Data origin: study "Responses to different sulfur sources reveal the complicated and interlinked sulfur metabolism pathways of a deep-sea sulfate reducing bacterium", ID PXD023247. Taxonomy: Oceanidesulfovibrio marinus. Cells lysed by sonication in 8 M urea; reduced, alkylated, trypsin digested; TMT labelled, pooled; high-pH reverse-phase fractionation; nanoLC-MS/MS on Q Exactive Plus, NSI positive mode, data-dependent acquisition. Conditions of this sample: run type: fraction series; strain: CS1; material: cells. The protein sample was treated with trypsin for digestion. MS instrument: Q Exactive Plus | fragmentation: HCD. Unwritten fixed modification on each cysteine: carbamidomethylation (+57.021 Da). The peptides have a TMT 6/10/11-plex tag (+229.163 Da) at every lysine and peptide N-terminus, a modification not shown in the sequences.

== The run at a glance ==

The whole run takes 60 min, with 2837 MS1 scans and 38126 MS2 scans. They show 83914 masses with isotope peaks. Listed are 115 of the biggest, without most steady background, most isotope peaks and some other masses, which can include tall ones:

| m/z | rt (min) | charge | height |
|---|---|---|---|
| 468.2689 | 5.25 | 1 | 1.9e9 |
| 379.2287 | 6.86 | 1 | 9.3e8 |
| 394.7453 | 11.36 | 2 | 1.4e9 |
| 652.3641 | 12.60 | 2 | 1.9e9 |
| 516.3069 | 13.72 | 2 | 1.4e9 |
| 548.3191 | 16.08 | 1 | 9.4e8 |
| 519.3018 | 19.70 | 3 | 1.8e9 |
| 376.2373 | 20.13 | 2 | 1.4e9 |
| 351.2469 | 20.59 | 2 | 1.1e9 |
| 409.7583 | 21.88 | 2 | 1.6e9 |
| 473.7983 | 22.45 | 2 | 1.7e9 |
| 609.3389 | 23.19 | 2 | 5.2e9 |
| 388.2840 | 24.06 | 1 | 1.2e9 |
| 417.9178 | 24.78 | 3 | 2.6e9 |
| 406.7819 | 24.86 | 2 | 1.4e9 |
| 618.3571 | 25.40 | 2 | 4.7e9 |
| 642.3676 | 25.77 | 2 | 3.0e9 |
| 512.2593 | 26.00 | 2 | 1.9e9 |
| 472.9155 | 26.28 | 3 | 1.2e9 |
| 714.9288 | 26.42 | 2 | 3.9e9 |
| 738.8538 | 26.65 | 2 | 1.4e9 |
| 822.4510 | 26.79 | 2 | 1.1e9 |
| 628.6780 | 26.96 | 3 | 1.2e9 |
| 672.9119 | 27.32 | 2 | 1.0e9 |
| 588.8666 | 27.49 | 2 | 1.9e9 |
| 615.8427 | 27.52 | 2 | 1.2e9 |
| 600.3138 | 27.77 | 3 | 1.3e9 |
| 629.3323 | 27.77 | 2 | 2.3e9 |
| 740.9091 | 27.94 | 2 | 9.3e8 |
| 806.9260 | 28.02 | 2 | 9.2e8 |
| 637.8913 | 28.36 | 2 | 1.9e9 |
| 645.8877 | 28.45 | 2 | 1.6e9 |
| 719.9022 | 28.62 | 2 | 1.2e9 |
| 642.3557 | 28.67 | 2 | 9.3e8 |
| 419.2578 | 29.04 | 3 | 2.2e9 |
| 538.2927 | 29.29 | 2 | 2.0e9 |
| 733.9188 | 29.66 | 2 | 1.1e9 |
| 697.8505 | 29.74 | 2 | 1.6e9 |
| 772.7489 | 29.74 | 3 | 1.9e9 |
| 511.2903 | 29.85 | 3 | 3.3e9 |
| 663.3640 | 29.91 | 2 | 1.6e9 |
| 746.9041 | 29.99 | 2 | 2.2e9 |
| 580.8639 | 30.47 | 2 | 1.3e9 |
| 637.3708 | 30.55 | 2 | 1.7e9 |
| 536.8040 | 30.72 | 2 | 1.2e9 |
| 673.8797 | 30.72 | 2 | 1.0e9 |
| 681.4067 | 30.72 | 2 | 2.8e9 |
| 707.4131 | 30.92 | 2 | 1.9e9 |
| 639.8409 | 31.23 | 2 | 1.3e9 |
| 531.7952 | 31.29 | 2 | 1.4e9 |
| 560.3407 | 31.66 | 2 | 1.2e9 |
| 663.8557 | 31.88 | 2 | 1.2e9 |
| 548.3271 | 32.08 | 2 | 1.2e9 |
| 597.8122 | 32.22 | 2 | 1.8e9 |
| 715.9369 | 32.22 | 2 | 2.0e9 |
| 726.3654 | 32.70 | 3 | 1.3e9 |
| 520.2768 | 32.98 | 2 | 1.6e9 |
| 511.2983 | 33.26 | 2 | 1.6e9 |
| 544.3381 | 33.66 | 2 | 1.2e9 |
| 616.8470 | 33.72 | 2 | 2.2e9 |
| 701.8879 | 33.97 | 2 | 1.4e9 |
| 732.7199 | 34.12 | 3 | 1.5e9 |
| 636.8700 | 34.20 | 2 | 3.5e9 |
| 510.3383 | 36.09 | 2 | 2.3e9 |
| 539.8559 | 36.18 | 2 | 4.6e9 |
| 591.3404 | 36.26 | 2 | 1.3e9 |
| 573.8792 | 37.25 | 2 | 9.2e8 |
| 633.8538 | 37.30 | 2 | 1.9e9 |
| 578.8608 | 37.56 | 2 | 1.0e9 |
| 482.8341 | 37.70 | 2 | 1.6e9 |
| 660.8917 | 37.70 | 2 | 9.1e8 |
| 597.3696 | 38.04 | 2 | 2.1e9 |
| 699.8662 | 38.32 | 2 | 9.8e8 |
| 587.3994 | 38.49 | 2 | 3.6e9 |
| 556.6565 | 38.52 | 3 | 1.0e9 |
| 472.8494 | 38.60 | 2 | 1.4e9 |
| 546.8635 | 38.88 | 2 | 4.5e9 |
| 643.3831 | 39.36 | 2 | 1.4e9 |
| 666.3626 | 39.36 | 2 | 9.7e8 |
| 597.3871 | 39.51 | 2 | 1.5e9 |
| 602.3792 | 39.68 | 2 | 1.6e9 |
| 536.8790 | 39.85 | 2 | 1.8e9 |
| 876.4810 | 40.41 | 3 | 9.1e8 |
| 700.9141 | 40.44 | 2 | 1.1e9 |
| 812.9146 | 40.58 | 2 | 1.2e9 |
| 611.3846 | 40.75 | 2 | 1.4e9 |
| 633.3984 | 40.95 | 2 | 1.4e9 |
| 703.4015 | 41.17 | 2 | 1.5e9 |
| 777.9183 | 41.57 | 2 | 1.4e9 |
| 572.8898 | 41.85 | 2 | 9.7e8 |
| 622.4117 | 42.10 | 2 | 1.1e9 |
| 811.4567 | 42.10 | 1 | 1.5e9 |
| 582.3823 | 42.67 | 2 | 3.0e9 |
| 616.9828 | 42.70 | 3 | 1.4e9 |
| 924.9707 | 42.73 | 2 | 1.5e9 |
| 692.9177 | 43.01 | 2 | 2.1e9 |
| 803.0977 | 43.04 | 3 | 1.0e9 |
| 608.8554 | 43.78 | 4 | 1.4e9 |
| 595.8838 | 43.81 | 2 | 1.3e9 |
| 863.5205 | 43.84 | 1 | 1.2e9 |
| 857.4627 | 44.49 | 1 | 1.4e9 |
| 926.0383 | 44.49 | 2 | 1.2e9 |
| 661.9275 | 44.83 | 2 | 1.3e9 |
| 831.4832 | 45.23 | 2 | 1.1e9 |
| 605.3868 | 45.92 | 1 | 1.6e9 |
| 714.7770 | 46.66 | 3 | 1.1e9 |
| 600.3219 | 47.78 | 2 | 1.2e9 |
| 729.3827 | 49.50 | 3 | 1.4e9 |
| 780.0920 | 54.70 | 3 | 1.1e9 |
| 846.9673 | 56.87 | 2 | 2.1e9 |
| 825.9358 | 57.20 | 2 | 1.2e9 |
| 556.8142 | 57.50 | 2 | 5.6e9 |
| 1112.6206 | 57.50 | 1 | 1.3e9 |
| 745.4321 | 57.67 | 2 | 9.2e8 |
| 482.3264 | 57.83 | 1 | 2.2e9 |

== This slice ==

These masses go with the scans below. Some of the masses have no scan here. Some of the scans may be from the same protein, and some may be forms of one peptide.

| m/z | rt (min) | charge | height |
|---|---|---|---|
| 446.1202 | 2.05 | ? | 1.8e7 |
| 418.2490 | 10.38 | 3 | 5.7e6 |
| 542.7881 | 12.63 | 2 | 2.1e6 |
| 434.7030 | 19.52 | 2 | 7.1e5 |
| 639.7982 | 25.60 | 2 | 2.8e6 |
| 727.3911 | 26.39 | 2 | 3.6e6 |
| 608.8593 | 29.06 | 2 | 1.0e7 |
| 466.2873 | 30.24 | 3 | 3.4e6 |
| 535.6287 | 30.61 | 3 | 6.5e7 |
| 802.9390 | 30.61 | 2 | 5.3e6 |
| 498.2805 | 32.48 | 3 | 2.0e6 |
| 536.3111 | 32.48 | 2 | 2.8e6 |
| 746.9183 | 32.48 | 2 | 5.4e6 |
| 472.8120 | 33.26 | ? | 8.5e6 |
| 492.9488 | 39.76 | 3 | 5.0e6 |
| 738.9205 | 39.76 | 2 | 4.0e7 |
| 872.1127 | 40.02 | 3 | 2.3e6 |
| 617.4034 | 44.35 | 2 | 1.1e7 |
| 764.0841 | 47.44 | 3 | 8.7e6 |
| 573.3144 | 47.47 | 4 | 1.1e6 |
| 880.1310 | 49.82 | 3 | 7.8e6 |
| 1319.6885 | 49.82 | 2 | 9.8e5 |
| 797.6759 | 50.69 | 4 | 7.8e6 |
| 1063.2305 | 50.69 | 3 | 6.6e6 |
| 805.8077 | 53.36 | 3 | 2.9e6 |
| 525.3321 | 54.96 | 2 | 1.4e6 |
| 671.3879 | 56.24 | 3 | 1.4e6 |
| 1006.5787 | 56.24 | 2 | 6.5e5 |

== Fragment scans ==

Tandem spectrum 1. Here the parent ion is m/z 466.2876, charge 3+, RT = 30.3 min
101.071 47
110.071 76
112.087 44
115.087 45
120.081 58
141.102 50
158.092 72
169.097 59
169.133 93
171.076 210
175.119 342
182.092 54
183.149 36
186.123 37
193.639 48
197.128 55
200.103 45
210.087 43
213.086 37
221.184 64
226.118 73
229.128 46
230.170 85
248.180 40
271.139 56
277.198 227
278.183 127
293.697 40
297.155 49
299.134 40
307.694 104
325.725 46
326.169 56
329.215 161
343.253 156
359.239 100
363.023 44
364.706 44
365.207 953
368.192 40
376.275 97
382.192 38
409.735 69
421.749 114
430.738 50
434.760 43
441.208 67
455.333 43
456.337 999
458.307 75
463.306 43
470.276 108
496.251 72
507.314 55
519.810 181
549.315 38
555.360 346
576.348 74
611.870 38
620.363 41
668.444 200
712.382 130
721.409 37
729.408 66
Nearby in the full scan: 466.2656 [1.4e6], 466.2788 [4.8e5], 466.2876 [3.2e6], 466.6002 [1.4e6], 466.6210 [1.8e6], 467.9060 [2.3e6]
Best candidate: RVEDIPVLAR
Chance of being right: 0.99
From: Hydrogenase (DQK91_14380, A0A6P1ZEV2)
Peaks accounted for: y1 +R at 175.119; y3 +LA at 359.239; y4 +V at 458.307; y5 +P at 555.360; y5++ at 278.183; y6 +I at 668.444; b1++ +R at 193.639; b3++ +VE at 307.694; b4 +D at 729.408; b4++ at 365.207; b5++ +I at 421.749; b6++ +P at 470.276; b7++ +V at 519.810; b8++ +L at 576.348; b9++ +A at 611.870; y1-NH3 at 158.092; y2-NH3 at 229.128; b4-NH3 at 712.382; int. PV-CO at 169.133; int. PV at 197.128; int. DIP at 326.169; immonium R-NH3 at 112.087; tag ion at 230.170

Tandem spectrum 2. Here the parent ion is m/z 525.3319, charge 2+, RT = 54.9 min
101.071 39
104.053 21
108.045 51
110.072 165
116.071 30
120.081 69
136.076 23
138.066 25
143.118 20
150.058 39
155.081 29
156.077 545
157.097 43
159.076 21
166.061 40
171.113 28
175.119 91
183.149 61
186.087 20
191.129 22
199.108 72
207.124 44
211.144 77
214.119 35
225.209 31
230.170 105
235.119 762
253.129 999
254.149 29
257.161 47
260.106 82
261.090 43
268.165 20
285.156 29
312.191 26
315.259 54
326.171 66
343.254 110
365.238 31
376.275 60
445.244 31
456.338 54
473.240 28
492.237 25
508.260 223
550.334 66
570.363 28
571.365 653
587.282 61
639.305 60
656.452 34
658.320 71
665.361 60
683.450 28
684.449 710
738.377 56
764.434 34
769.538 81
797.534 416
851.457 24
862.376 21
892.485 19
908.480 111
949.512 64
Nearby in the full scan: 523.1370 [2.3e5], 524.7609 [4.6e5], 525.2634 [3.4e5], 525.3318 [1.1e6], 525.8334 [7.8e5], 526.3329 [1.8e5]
Best candidate: not identified

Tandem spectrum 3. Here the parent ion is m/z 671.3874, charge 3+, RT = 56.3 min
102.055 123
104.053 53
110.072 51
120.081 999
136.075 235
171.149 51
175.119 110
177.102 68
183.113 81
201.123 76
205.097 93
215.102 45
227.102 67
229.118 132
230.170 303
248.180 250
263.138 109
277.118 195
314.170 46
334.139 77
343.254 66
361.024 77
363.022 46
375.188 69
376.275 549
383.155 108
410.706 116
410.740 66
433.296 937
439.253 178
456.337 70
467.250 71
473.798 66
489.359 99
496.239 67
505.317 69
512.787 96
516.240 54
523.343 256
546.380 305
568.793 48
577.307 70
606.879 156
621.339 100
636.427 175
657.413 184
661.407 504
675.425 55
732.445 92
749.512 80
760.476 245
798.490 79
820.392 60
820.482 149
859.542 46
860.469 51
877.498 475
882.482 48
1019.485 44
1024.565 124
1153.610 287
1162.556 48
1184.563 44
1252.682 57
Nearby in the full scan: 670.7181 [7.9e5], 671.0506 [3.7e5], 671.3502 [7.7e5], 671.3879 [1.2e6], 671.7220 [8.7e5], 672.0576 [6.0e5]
Best candidate: LLSNYGFEVVDLGK
Chance of being right: 0.99
From: Methionine synthase (E8L03_04845, A0ABX6NCH0)
Peaks accounted for: y1 +K at 376.275; y2 +G at 433.296; y3 +L at 546.380; y4 +D at 661.407; y5 +V at 760.476; y6 +V at 859.542; b1 +L at 343.254; b2 +L at 456.337; b4 +SN at 657.413; b5 +Y at 820.482; b6 +G at 877.498; b7 +F at 1024.565; b8 +E at 1153.610; b9 +V at 1252.682; b6-NH3 at 860.469; int. GF-CO at 177.102; int. LS-H2O at 183.113; int. LS at 201.123; int. GF at 205.097; int. VD at 215.102; int. EV at 229.118; int. FE at 277.118; int. VVD at 314.170; int. GFE at 334.139; immonium E at 102.055; immonium F at 120.081; immonium Y at 136.075; tag ion at 230.170

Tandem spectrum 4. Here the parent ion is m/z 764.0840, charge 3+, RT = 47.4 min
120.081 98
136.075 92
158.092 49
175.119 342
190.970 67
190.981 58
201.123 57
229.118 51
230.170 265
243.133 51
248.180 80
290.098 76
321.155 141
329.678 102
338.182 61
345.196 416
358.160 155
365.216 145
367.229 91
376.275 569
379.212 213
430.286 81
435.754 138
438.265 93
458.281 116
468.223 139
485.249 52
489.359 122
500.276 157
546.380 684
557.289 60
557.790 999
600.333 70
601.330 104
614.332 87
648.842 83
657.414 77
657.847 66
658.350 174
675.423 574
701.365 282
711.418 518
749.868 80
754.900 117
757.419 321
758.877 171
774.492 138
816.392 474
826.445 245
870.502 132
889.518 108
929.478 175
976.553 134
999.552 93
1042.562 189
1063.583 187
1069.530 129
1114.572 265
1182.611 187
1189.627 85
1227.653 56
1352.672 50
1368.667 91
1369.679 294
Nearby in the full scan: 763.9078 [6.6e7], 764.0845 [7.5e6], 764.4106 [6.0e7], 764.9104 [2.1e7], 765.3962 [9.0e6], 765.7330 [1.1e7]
Best candidate: HAYGVLEDISSDVEGLK
Chance of being right: 0.99
From: Uncharacterized protein (DQK91_14595, A0A6P1ZHZ6)
Peaks accounted for: y1 +K at 376.275; y2 +L at 489.359; y3 +G at 546.380; y4 +E at 675.423; y5 +V at 774.492; y6 +D at 889.518; y7 +S at 976.553; y8 +S at 1063.583; b1 +H at 367.229; b2 +A at 438.265; b3 +Y at 601.330; b4 +G at 658.350; b4++ at 329.678; b5 +V at 757.419; b5++ at 379.212; b6 +L at 870.502; b6++ at 435.754; b7 +E at 999.552; b7++ at 500.276; b8 +D at 1114.572; b8++ at 557.790; b9 +I at 1227.653; b9++ at 614.332; b10++ +S at 657.847; b11++ +S at 701.365; b12++ +D at 758.877; y4-H2O at 657.414; b10-H2O++ at 648.842; b12-H2O++ at 749.868; int. IS at 201.123; int. DI at 229.118; int. LE at 243.133; int. SSD at 290.098; int. LED at 358.160; immonium Y at 136.075; tag ion at 230.170
Looks chimeric with: DLGADDLIFYR (2+, m/z 763.91): y1 at 175.119; y2 at 338.182; b2 at 458.281; y3 at 485.249; y5 at 711.418; b6 at 816.392; y6 at 826.445; b7 at 929.478; b8 at 1042.562; y9 at 1069.530; y10 at 1182.611; b9 at 1189.627

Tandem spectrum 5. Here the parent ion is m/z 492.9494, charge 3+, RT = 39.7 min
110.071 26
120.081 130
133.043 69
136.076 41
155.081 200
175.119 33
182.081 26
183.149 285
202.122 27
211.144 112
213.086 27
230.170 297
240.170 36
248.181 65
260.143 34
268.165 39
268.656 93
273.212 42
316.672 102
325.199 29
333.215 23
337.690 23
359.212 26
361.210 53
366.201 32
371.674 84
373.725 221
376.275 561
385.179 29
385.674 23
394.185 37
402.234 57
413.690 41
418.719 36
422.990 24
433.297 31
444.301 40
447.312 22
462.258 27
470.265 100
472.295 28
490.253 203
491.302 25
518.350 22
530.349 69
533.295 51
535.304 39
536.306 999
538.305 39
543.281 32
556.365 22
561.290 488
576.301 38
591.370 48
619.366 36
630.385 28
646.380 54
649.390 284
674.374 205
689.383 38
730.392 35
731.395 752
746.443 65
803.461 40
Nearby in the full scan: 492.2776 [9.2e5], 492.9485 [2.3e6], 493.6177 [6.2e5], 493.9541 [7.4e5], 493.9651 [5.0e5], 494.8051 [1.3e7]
Best candidate: MEALGPLCK
Chance of being right: 0.99
From: Methionine synthase (E8L03_04845, A0ABX6NCH0)
Peaks accounted for: y1 +K at 376.275; y2 +C at 536.306; y2++ at 268.656; y3 +L at 649.390; y3++ at 325.199; y4 +P at 746.443; y4++ at 373.725; y5 +G at 803.461; y5++ at 402.234; b1 +M at 361.210; b2 +E at 490.253; b3 +A at 561.290; b4 +L at 674.374; b5 +G at 731.395; y2-NH3++ at 260.143; b3-H2O at 543.281; a1 at 333.215; a2 at 462.258; a3 at 533.295; a4 at 646.380; int. GP at 155.081; int. PL-CO at 183.149; int. PL at 211.144; int. LGP at 268.165; immonium C(cam) at 133.043; tag ion at 230.170

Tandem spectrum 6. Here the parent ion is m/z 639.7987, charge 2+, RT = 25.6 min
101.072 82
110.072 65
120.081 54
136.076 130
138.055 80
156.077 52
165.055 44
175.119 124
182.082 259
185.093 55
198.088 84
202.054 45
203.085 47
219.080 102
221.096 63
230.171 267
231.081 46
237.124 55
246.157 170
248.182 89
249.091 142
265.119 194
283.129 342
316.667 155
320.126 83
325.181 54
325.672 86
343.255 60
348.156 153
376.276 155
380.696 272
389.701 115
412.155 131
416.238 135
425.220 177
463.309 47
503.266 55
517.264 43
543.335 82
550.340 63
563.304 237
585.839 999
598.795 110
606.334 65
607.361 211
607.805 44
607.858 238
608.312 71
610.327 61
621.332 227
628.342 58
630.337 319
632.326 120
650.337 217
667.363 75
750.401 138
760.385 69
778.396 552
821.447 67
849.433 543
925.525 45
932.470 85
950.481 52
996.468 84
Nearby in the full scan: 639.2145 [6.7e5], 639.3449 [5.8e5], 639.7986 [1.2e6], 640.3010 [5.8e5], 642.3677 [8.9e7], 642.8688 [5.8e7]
Best candidate: GEFSQAM(+15.99)TY
Chance of being right: 0.99
From: Methionine synthase (E8L03_04845, A0ABX6NCH0)
Peaks accounted for: y1 +Y at 182.082; y2 +T at 283.129; b2 +GE at 416.238; b3 +F at 563.304; b4 +S at 650.337; b5 +Q at 778.396; b6 +A at 849.433; b7 +M(+15.99) at 996.468; y2-H2O at 265.119; y3-H2O at 412.155; b4-H2O at 632.326; b5-H2O at 760.385; b7-CH4SO at 932.470; a5 at 750.401; int. AM(+15.99)T at 320.126; immonium Q at 101.072; immonium F at 120.081; immonium Y at 136.076; tag ion at 230.171

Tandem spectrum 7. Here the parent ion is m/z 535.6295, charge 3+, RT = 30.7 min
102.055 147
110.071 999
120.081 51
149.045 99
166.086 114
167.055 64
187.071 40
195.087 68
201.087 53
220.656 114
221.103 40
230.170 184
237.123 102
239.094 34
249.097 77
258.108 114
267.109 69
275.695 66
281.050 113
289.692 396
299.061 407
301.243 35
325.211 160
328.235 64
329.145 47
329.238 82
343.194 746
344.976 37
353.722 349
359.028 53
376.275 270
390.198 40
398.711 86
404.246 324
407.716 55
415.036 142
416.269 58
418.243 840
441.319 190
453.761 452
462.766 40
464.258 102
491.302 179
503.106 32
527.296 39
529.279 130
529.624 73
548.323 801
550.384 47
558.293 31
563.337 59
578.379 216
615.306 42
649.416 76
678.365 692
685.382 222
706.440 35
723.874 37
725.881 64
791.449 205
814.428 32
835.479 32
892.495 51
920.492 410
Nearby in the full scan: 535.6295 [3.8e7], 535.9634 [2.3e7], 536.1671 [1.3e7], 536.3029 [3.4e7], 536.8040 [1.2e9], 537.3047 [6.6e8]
Best candidate: VSFDIEHGDK
Chance of being right: 0.99
From: Cold-shock protein (DQK91_08960, A0A6P1ZIP8)
Peaks accounted for: y1 +K at 376.275; y2 +D at 491.302; y3 +G at 548.323; y4 +H at 685.382; y4++ at 343.194; y5 +E at 814.428; y5++ at 407.716; y6++ +I at 464.258; b1 +V at 329.238; b2 +S at 416.269; b3 +F at 563.337; b4 +D at 678.365; b5 +I at 791.449; b6 +E at 920.492; b7++ +H at 529.279; b9++ +GD at 615.306; y5-H2O++ at 398.711; a1 at 301.243; a6 at 892.495; precursor-H2O+++ at 529.624; int. HG at 195.087; int. EH-H2O at 249.097; int. EH at 267.109; immonium E at 102.055; immonium H at 110.071; immonium F at 120.081; tag ion at 230.170

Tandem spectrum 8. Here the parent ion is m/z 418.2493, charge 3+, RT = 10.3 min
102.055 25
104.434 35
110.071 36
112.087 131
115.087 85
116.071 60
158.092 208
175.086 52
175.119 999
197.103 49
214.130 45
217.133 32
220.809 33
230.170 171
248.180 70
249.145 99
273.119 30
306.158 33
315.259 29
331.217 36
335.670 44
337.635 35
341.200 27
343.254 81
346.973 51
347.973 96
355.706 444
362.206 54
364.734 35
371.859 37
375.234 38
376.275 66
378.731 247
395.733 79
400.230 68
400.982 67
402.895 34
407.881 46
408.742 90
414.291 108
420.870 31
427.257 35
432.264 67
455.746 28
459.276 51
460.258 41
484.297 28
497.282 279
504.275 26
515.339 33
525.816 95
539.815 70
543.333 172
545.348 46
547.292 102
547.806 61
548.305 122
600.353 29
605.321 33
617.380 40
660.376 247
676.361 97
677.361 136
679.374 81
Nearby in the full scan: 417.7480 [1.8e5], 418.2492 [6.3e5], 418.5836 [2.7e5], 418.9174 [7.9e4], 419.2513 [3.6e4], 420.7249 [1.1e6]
Best candidate: IAEGRPPQR
Chance of being right: 0.99
From: DUF342 domain-containing protein (E8L03_05490, A0ABX6NFN3)
Peaks accounted for: y1 +R at 175.119; y3 +PQ at 400.230; y4 +P at 497.282; y4++ at 249.145; y6++ +GR at 355.706; y8++ +AE at 455.746; b1 +I at 343.254; b2 +A at 414.291; b3 +E at 543.333; b4 +G at 600.353; b5++ +R at 378.731; b6++ +P at 427.257; b8++ +PQ at 539.815; y1-NH3 at 158.092; a1 at 315.259; a3 at 515.339; int. GR at 214.130; immonium E at 102.055; immonium R-NH3 at 112.087; tag ion at 230.170

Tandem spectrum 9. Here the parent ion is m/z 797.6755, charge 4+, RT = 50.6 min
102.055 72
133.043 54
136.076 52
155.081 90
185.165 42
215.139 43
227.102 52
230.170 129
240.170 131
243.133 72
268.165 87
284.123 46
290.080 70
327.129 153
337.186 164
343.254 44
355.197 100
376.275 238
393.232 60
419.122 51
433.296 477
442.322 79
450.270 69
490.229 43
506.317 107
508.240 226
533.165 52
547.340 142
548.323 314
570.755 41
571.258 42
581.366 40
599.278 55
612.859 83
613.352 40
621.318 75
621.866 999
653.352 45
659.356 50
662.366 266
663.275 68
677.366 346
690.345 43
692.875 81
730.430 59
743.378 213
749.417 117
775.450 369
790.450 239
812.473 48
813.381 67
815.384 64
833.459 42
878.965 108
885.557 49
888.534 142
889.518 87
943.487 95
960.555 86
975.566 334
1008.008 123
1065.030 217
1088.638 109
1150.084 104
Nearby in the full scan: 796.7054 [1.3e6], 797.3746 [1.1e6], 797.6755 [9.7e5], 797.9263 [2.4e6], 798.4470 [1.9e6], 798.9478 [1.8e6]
Best candidate: IVPASDGRPFDLVCEENVAVLEDGK
Chance of being right: 0.99
From: DUF342 domain-containing protein (E8L03_05490, A0ABX6NFN3)
Peaks accounted for: y1 +K at 376.275; y2 +G at 433.296; y3 +D at 548.323; y4 +E at 677.366; y5 +L at 790.450; y6 +V at 889.518; y7 +A at 960.555; b1 +I at 343.254; b2 +V at 442.322; b6 at 812.473; b11++ at 692.875; b12++ +L at 749.417; b14++ +VC at 878.965; b15++ +E at 943.487; b16++ +E at 1008.008; b17++ +N at 1065.030; b19++ +VA at 1150.084; y4-H2O at 659.356; int. VPA at 268.165; int. VPAS at 355.197; int. CEE at 419.122; int. CEEN at 533.165; immonium E at 102.055; immonium C(cam) at 133.043; tag ion at 230.170

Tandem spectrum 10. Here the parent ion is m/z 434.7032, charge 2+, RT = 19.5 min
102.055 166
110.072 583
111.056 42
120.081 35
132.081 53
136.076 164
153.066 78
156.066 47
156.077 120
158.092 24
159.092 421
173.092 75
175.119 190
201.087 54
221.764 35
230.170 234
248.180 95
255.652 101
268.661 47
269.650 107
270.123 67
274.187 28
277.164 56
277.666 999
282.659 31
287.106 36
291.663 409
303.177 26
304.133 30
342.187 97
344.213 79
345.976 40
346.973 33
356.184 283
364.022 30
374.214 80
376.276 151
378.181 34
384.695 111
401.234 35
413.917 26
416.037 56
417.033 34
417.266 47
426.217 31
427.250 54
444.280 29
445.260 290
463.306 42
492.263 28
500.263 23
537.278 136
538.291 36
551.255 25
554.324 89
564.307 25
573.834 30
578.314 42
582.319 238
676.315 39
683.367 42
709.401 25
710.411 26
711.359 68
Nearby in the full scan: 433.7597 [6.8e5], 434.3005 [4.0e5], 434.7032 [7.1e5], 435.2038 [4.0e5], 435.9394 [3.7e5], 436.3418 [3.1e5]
Best candidate: none found

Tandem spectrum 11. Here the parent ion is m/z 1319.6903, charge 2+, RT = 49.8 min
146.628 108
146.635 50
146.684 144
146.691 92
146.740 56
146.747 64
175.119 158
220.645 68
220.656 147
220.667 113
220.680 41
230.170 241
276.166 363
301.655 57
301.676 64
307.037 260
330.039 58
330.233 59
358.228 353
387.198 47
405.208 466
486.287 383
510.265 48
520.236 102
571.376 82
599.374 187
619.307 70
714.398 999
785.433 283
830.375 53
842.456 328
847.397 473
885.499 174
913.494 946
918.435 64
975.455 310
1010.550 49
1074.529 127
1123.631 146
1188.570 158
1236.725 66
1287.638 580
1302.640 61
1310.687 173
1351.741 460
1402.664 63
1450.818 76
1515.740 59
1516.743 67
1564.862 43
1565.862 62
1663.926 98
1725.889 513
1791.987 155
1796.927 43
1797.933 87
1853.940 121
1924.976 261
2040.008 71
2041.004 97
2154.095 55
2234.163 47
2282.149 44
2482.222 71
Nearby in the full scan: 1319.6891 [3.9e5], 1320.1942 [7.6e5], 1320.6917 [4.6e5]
Best candidate: QQLDAGAPILDVNVGAPMVDETR
Chance of being right: 0.99
From: Methionine synthase (E8L03_04845, A0ABX6NCH0)
Peaks accounted for: y1 +R at 175.119; y2 +T at 276.166; y3 +E at 405.208; y4 +D at 520.236; y5 +V at 619.307; y7 +PM at 847.397; y8 +A at 918.435; y9 +G at 975.455; y10 +V at 1074.529; y11 +N at 1188.570; y12 +V at 1287.638; y13 +D at 1402.664; y14 +L at 1515.740; y16 +PI at 1725.889; y17 +A at 1796.927; y18 +G at 1853.940; y19 +A at 1924.976; y20 +D at 2040.008; b1 +Q at 358.228; b2 +Q at 486.287; b3 +L at 599.374; b4 +D at 714.398; b5 +A at 785.433; b6 +G at 842.456; b7 +A at 913.494; b8 +P at 1010.550; b9 +I at 1123.631; b10 +L at 1236.725; b11 +D at 1351.741; b12 +V at 1450.818; b13 +N at 1564.862; b14 +V at 1663.926; b16 +GA at 1791.987; b20 at 2234.163; y3-H2O at 387.198; y7-NH3 at 830.375; a1 at 330.233; a3 at 571.376; a7 at 885.499; precursor-H2O++ at 1310.687; tag ion at 230.170; y14 iso1 at 1516.743; b13 iso1 at 1565.862; y17 iso1 at 1797.933; y20 iso1 at 2041.004

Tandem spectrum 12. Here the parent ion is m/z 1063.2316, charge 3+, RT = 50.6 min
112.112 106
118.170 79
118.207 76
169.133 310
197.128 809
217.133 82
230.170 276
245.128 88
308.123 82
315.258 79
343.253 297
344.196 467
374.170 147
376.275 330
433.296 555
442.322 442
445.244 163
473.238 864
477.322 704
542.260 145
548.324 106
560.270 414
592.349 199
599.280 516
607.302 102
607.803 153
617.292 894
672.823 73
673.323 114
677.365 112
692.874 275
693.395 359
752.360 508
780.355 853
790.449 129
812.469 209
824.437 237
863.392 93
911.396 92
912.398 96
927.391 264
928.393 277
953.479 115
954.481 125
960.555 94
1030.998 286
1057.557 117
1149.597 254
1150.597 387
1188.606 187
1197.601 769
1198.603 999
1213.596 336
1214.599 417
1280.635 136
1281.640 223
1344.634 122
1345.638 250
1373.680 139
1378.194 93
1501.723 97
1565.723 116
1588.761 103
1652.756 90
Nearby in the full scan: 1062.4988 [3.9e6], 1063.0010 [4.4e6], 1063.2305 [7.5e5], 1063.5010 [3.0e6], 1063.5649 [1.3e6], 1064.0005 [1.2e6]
The same neutral mass as scan 9, in a different charge state and at about the same time. The peaks in common include that scan's b6, b11++, y1, y2, y3, y4, y5 and y7.
Best candidate: IVPASDGRPFDLVCEENVAVLEDGK
Chance of being right: 0.90
From: DUF342 domain-containing protein (E8L03_05490, A0ABX6NFN3)
Peaks accounted for: y1 +K at 376.275; y2 +G at 433.296; y3 +D at 548.324; y4 +E at 677.365; y5 +L at 790.449; y7 +AV at 960.555; y19++ at 1188.606; y23++ at 1373.680; b1 +I at 343.253; b2 +V at 442.322; b6 at 812.469; b11++ at 692.874; b23++ at 1378.194; y21-H2O++ at 1280.635; a1 at 315.258; precursor-NH3+++ at 1057.557; tag ion at 230.170

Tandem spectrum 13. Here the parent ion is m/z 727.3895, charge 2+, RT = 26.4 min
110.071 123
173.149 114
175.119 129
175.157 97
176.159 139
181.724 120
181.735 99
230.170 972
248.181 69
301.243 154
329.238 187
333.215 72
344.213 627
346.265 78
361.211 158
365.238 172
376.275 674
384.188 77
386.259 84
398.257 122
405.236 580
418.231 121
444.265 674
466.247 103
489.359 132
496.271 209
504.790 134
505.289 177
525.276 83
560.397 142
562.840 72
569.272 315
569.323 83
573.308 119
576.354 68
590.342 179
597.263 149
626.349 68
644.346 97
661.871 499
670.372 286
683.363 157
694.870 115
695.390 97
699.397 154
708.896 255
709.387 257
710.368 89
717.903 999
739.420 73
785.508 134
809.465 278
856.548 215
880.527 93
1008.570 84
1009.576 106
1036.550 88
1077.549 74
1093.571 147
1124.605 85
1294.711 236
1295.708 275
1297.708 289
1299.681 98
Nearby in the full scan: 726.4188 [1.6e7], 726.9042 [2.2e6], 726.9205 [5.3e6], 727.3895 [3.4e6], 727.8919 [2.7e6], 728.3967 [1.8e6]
Best candidate: MGPAEYAEK
Chance of being right: 0.60
From: Methionine synthase (E8L03_04845, A0ABX6NCH0), if the peptide is right
Peaks accounted for: y1 +K at 376.275; y3 +AE at 576.354; y4 +Y at 739.420; y7 +PAE at 1036.550; y8 +G at 1093.571; b1 +M at 361.211; b2 +G at 418.231; a1 at 333.215; tag ion at 230.170

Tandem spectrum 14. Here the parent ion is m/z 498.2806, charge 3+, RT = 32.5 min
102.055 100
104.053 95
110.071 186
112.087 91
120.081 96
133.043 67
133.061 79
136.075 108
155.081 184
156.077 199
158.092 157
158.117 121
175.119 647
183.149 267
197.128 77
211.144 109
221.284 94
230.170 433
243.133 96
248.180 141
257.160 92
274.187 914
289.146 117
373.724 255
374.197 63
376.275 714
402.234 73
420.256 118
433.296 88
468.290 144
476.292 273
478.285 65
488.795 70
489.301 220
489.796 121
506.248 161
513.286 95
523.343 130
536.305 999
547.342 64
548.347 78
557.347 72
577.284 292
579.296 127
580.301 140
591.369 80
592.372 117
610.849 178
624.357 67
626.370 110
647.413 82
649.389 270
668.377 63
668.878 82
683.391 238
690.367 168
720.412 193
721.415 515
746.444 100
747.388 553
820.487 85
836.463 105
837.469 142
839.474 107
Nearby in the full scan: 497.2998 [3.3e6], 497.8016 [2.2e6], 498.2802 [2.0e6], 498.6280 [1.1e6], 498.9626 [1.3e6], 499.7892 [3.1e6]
Compared with scan 5, the neutral mass is about 15.99 Da heavier. The peaks in common include scan 5's y1, y2, y3, y4, y4++ and y5++. Moved by the same mass: scan 5's b2 to 506.248, b3 to 577.284, b4 to 690.367, b5 to 747.388.
Best candidate: M(+15.99)EALGPLCK
Chance of being right: 0.99
From: Methionine synthase (E8L03_04845, A0ABX6NCH0)
Peaks accounted for: y1 +K at 376.275; y2 +C at 536.305; y3 +L at 649.389; y4 +P at 746.444; y4++ at 373.724; y5++ +G at 402.234; b2 +M(+15.99)E at 506.248; b3 +A at 577.284; b4 +L at 690.367; b5 +G at 747.388; b3-CH4SO at 513.286; b4-CH4SO at 626.370; b5-CH4SO at 683.391; immonium E at 102.055; immonium M at 104.053; immonium C(cam) at 133.043; tag ion at 230.170

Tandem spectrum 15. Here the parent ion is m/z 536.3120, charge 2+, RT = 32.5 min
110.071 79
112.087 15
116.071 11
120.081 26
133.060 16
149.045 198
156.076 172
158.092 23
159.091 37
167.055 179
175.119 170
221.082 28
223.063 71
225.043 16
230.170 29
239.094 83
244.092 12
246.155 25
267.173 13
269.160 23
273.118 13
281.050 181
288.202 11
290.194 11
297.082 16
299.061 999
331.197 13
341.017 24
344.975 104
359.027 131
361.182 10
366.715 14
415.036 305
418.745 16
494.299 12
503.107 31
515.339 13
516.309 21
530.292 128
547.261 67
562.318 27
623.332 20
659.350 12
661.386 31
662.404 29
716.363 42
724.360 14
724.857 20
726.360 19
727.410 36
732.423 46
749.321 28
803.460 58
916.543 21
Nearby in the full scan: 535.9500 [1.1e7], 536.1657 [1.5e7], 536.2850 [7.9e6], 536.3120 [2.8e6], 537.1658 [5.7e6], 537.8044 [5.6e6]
Best candidate: GGAFVAALH
Chance of being right: 0.80
From: Laccase domain-containing protein (E8L03_16385, A0ABX6NID2), if the peptide is right
Peaks accounted for: y1 +H at 156.076; y2 +L at 269.160; b4 at 562.318; b5 +V at 661.386; b6 +A at 732.423; b7 +A at 803.460; b8 +L at 916.543; immonium H at 110.071; immonium F at 120.081; tag ion at 230.170

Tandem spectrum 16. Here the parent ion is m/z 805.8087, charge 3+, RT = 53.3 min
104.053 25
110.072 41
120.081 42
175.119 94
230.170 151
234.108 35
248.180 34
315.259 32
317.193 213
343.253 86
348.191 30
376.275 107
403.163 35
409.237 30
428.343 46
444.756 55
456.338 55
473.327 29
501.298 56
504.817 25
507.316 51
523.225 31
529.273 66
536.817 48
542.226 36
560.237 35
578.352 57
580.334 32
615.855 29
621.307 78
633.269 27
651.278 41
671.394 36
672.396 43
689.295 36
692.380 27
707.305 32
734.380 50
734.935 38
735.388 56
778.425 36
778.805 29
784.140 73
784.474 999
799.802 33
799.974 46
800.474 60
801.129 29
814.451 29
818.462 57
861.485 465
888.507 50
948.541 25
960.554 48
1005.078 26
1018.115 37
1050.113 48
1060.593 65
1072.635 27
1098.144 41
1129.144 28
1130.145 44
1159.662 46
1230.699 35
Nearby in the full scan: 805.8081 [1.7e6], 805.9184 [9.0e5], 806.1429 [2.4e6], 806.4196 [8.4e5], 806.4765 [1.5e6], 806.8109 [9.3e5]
Best candidate: LIM(+15.99)VDALALAVSSKPDAAR
Chance of being right: 0.99
From: Methionine synthase (E8L03_04845, A0ABX6NCH0)
Peaks accounted for: y1 +R at 175.119; y3 +AA at 317.193; y5 +PD at 529.273; y8 +SSK at 1060.593; y9 +V at 1159.662; y9++ at 580.334; y10 +A at 1230.699; y10++ at 615.855; y11++ +L at 672.396; y14++ +ALA at 799.974; b1 +L at 343.253; b2 +I at 456.338; b6 at 888.507; b8 +LA at 1072.635; b16++ at 1050.113; a1 at 315.259; a2 at 428.343; precursor-CH4SO+++ at 784.474; precursor-H2O+++ at 799.802; immonium M at 104.053; tag ion at 230.170; y14++ iso1 at 800.474

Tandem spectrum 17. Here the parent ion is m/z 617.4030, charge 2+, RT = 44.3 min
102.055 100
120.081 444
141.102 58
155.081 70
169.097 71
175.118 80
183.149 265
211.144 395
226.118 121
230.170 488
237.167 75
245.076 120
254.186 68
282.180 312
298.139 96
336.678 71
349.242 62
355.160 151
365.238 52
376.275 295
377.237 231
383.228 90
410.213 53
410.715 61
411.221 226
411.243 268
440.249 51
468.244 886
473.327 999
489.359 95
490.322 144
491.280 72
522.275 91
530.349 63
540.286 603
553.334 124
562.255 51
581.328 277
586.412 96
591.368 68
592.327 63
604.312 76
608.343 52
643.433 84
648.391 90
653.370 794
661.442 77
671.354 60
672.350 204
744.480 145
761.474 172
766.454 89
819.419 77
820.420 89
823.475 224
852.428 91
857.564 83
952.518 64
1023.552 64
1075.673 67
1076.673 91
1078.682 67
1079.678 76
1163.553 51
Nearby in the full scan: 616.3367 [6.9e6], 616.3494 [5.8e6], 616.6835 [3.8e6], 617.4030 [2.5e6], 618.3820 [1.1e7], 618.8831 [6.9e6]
Best candidate: FITGLPK
Chance of being right: 0.99
From: Metallophosphoesterase (DQK91_14555, A0A6P1ZDG5)
Peaks accounted for: y1 +K at 376.275; y2 +P at 473.327; y3 +L at 586.412; y4 +G at 643.433; y5 +T at 744.480; y6 +I at 857.564; b1 +F at 377.237; b2 +I at 490.322; b3 +T at 591.368; b4 +G at 648.391; b5 +L at 761.474; a1 at 349.242; immonium F at 120.081; tag ion at 230.170

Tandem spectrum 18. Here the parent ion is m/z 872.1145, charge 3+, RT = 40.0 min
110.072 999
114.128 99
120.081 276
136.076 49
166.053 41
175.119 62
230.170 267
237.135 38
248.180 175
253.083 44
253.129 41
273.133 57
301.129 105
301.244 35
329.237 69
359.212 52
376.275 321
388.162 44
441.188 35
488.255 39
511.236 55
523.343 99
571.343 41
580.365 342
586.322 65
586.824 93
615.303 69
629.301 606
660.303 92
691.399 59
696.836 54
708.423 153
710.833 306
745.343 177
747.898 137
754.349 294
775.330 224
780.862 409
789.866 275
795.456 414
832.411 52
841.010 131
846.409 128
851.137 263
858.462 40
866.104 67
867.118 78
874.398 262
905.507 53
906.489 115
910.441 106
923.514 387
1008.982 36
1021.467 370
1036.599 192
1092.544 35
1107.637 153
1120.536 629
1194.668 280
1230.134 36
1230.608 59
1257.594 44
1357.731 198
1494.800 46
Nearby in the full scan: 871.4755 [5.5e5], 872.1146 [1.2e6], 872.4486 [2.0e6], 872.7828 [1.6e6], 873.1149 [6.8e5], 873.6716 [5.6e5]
Best candidate: EEGDDVFVHYSAIQSQGFK
Chance of being right: 0.99
From: Cold-shock protein (DQK91_08960, A0A6P1ZIP8)
Peaks accounted for: y1 +K at 376.275; y2 +F at 523.343; y3 +G at 580.365; y4 +Q at 708.423; y5 +S at 795.456; y6 +Q at 923.514; y7 +I at 1036.599; y8 +A at 1107.637; y9 +S at 1194.668; y10 +Y at 1357.731; y11 +H at 1494.800; y11++ at 747.898; b1 +E at 359.212; b2 +E at 488.255; b4 +GD at 660.303; b5 +D at 775.330; b6 +V at 874.398; b7 +F at 1021.467; b8 +V at 1120.536; b9 +H at 1257.594; b9++ at 629.301; b10++ +Y at 710.833; b11++ +S at 754.349; b12++ +A at 789.866; b13++ +I at 846.409; b14++ +Q at 910.441; y4-NH3 at 691.399; y6-H2O at 905.507; y6-NH3 at 906.489; b11-H2O++ at 745.343; b12-H2O++ at 780.862; b16-H2O++ at 1008.982; a8 at 1092.544; precursor-H2O+++ at 866.104; int. VH at 237.135; int. HY-CO at 273.133; int. HY at 301.129; int. HYS at 388.162; immonium H at 110.072; immonium F at 120.081; immonium Y at 136.076; tag ion at 230.170

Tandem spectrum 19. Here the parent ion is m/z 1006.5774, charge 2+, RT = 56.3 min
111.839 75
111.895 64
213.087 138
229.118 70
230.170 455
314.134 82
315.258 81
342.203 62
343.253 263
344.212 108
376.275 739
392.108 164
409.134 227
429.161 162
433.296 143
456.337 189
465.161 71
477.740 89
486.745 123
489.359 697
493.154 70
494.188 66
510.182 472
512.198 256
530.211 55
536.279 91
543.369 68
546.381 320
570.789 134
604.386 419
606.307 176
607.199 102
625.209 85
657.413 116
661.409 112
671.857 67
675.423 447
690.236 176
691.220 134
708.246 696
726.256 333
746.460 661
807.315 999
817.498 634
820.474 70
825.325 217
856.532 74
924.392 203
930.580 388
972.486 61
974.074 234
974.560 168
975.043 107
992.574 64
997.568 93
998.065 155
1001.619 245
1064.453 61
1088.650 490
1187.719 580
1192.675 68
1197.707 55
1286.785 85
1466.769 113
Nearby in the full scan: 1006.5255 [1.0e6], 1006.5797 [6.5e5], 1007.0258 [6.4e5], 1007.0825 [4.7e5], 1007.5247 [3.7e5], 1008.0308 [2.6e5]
Same neutral mass as scan 3, at another charge and at about the same time. The peaks in common include that scan's b1, b2, b4, b5, y1, y2, y3 and y4.
Best candidate: LLSNYGFEVVDLGK
Chance of being right: 0.99
From: Methionine synthase (E8L03_04845, A0ABX6NCH0)
Peaks accounted for: y1 +K at 376.275; y2 +G at 433.296; y3 +L at 546.381; y4 +D at 661.409; y9 at 1192.675; b1 +L at 343.253; b2 +L at 456.337; b3 +S at 543.369; b4 +N at 657.413; b5 +Y at 820.474; b11 at 1466.769; a1 at 315.258; precursor-H2O++ at 997.568; precursor-NH3++ at 998.065; tag ion at 230.170

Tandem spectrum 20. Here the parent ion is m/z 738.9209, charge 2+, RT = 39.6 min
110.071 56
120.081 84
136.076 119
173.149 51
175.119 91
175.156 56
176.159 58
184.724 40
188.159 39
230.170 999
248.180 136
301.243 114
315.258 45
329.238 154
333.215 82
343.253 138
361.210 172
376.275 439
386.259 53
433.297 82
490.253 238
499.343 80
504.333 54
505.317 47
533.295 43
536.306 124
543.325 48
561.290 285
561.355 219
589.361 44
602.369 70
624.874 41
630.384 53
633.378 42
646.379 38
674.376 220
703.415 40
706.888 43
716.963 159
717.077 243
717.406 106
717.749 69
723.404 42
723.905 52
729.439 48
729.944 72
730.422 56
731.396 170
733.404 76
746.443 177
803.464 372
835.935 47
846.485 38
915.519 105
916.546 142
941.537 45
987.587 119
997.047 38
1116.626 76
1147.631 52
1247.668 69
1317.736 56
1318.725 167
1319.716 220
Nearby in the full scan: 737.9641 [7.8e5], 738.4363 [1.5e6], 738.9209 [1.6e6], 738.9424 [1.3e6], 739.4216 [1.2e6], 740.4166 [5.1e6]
Same neutral mass as scan 5, at another charge and at about the same time. Shared peaks include scan 5's b2, b3, b4, b5, y1, y2, y4 and y5.
Best candidate: MEALGPLCK
Chance of being right: 0.99
From: Methionine synthase (E8L03_04845, A0ABX6NCH0)
Peaks accounted for: y1 +K at 376.275; y2 +C at 536.306; y4 +PL at 746.443; y5 +G at 803.464; y6 +L at 916.546; y7 +A at 987.587; y8 +E at 1116.626; b1 +M at 361.210; b2 +E at 490.253; b3 +A at 561.290; b4 +L at 674.376; b5 +G at 731.396; b7 +PL at 941.537; a1 at 333.215; a3 at 533.295; a4 at 646.379; tag ion at 230.170
Looks chimeric with: VGLMLGDGQK (2+, m/z 738.44): b2 at 386.259; b3 at 499.343; y2 at 504.333; y3 at 561.355; b4 at 630.384; y5 at 733.404; y6 at 846.485; b7 at 915.519; y9 at 1147.631

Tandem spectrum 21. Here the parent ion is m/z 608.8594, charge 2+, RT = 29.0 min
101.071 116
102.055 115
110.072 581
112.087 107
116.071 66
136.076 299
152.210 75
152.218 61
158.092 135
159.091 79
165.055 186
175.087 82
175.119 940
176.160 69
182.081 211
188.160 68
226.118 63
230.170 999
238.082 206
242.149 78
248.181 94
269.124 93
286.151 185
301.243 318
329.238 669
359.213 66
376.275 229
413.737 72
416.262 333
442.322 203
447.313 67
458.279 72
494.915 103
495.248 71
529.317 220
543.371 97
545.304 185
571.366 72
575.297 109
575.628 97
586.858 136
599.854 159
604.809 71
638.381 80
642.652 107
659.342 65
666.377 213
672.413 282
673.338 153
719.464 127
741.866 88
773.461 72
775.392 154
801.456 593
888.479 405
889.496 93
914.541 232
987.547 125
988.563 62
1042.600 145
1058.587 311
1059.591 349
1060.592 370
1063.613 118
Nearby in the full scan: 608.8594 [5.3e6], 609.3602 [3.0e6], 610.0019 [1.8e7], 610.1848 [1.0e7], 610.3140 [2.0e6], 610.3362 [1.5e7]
Best candidate: VLTEELQR
Chance of being right: 0.99
From: Methionine synthase (E8L03_04845, A0ABX6NCH0)
Peaks accounted for: y1 +R at 175.119; y3 +LQ at 416.262; y4 +E at 545.304; y6 +TE at 775.392; y7 +L at 888.479; b1 +V at 329.238; b2 +L at 442.322; b3 +T at 543.371; b4 +E at 672.413; b5 +E at 801.456; b6 +L at 914.541; b7 +Q at 1042.600; y1-NH3 at 158.092; y2-NH3 at 286.151; a1 at 301.243; a5 at 773.461; precursor-H2O++ at 599.854; int. LQ at 242.149; immonium Q at 101.071; immonium E at 102.055; immonium R-NH3 at 112.087; tag ion at 230.170

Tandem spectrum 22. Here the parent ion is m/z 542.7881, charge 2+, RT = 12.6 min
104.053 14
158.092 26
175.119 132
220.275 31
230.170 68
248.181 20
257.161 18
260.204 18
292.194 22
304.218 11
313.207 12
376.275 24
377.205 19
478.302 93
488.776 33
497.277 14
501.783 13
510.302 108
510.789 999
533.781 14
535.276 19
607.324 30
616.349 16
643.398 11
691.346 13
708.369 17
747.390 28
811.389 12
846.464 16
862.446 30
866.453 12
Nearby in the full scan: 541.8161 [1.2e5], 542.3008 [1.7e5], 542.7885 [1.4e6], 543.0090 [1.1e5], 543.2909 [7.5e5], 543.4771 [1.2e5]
Best candidate: M(+15.99)TTTMVR
Chance of being right: 0.99
From: Methionine synthase (E8L03_04845, A0ABX6NCH0)
Peaks accounted for: y1 +R at 175.119; y5 at 607.324; y6 +T at 708.369; b1 +M(+15.99) at 377.205; b5 at 811.389; y1-NH3 at 158.092; y2-NH3 at 257.161; y6-NH3 at 691.346; b4-CH4SO at 616.349; b5-CH4SO at 747.390; b6-CH4SO at 846.464; precursor-CH4SO++ at 510.789; precursor-H2O++ at 533.781; immonium M at 104.053; tag ion at 230.170

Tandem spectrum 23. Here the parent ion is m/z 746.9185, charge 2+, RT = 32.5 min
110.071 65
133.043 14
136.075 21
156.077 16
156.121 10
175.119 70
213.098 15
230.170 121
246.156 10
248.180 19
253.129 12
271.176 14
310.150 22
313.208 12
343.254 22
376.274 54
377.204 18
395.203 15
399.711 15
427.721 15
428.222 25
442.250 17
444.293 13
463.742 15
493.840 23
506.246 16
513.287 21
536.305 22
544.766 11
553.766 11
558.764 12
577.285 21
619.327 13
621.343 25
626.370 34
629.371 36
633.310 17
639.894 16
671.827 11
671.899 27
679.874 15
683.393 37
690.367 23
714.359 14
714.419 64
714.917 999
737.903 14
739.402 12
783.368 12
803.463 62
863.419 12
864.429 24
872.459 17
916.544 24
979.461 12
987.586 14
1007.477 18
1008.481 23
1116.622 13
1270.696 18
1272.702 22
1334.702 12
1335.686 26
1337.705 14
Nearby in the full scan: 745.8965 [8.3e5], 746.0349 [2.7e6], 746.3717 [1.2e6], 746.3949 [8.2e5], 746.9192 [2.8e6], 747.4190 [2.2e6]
The same neutral mass as scan 14, at another charge and at about the same time. Recurring here: scan 14's b2, b3, b4, y1 and y2.
Best candidate: M(+15.99)EALGPLCK
Chance of being right: 0.90
From: Methionine synthase (E8L03_04845, A0ABX6NCH0)
Peaks accounted for: y1 +K at 376.274; y2 +C at 536.305; y5 +GPL at 803.463; y6 +L at 916.544; y7 +A at 987.586; y8 +E at 1116.622; b1 +M(+15.99) at 377.204; b2 +E at 506.246; b3 +A at 577.285; b4 +L at 690.367; b2-CH4SO at 442.250; b3-CH4SO at 513.287; b4-CH4SO at 626.370; b5-CH4SO at 683.393; precursor-CH4SO++ at 714.917; precursor-H2O++ at 737.903; immonium C(cam) at 133.043; tag ion at 230.170

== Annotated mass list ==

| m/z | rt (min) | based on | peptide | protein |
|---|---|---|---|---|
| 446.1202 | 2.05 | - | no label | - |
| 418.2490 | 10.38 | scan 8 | IAEGRPPQR | DUF342 domain-containing protein (A0ABX6NFN3) |
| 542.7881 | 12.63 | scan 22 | M(+15.99)TTTMVR | Methionine synthase (A0ABX6NCH0) |
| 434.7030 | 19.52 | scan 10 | no label | - |
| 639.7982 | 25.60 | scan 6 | GEFSQAM(+15.99)TY | Methionine synthase (A0ABX6NCH0) |
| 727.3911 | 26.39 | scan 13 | MGPAEYAEK (uncertain) | Methionine synthase (A0ABX6NCH0), if the peptide is right |
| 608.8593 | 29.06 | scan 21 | VLTEELQR | Methionine synthase (A0ABX6NCH0) |
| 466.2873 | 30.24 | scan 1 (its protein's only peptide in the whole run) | RVEDIPVLAR | Hydrogenase (A0A6P1ZEV2) (rests on one peptide) |
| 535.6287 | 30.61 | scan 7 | VSFDIEHGDK | Cold-shock protein (A0A6P1ZIP8) |
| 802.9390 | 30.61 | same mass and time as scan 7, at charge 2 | VSFDIEHGDK | Cold-shock protein (A0A6P1ZIP8) |
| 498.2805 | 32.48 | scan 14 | M(+15.99)EALGPLCK | Methionine synthase (A0ABX6NCH0) |
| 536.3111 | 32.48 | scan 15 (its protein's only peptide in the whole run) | GGAFVAALH (uncertain) | Laccase domain-containing protein (A0ABX6NID2), if the peptide is right (rests on one peptide) |
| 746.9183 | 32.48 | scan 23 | M(+15.99)EALGPLCK | Methionine synthase (A0ABX6NCH0) |
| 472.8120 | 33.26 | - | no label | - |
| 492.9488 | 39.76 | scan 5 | MEALGPLCK | Methionine synthase (A0ABX6NCH0) |
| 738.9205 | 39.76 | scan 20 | MEALGPLCK | Methionine synthase (A0ABX6NCH0) |
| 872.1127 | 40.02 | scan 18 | EEGDDVFVHYSAIQSQGFK | Cold-shock protein (A0A6P1ZIP8) |
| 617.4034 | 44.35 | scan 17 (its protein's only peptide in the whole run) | FITGLPK | Metallophosphoesterase (A0A6P1ZDG5) (rests on one peptide) |
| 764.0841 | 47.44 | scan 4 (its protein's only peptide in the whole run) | HAYGVLEDISSDVEGLK | Uncharacterized protein (A0A6P1ZHZ6) (rests on one peptide) |
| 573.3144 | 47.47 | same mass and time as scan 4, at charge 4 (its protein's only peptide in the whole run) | HAYGVLEDISSDVEGLK | Uncharacterized protein (A0A6P1ZHZ6) (rests on one peptide) |
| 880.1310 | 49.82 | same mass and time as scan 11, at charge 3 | QQLDAGAPILDVNVGAPMVDETR | Methionine synthase (A0ABX6NCH0) |
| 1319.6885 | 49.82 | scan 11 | QQLDAGAPILDVNVGAPMVDETR | Methionine synthase (A0ABX6NCH0) |
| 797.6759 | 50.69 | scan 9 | IVPASDGRPFDLVCEENVAVLEDGK | DUF342 domain-containing protein (A0ABX6NFN3) |
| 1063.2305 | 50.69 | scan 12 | IVPASDGRPFDLVCEENVAVLEDGK | DUF342 domain-containing protein (A0ABX6NFN3) |
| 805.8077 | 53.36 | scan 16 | LIM(+15.99)VDALALAVSSKPDAAR | Methionine synthase (A0ABX6NCH0) |
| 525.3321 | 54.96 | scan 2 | no label | - |
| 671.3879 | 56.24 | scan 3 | LLSNYGFEVVDLGK | Methionine synthase (A0ABX6NCH0) |
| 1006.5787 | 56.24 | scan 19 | LLSNYGFEVVDLGK | Methionine synthase (A0ABX6NCH0) |

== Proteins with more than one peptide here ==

- Scans 3, 5, 6, 11, 14, 16, 19, 20, 21, 22 and 23: 7 peptides of Methionine synthase (E8L03_04845, A0ABX6NCH0). These scans cover residues 313-329, 332-354, 404-412, 455-473, 689-702 and 727-733 of its 791 residues. Scan 13 may belong here too.
- Scans 7 and 18: 2 peptides of Cold-shock protein (DQK91_08960, A0A6P1ZIP8). These scans cover residues 22-40 and 48-57 of its 67 residues.
- Scans 8, 9 and 12: 2 peptides of DUF342 domain-containing protein (E8L03_05490, A0ABX6NFN3). These scans cover residues 117-125 and 351-375 of its 671 residues.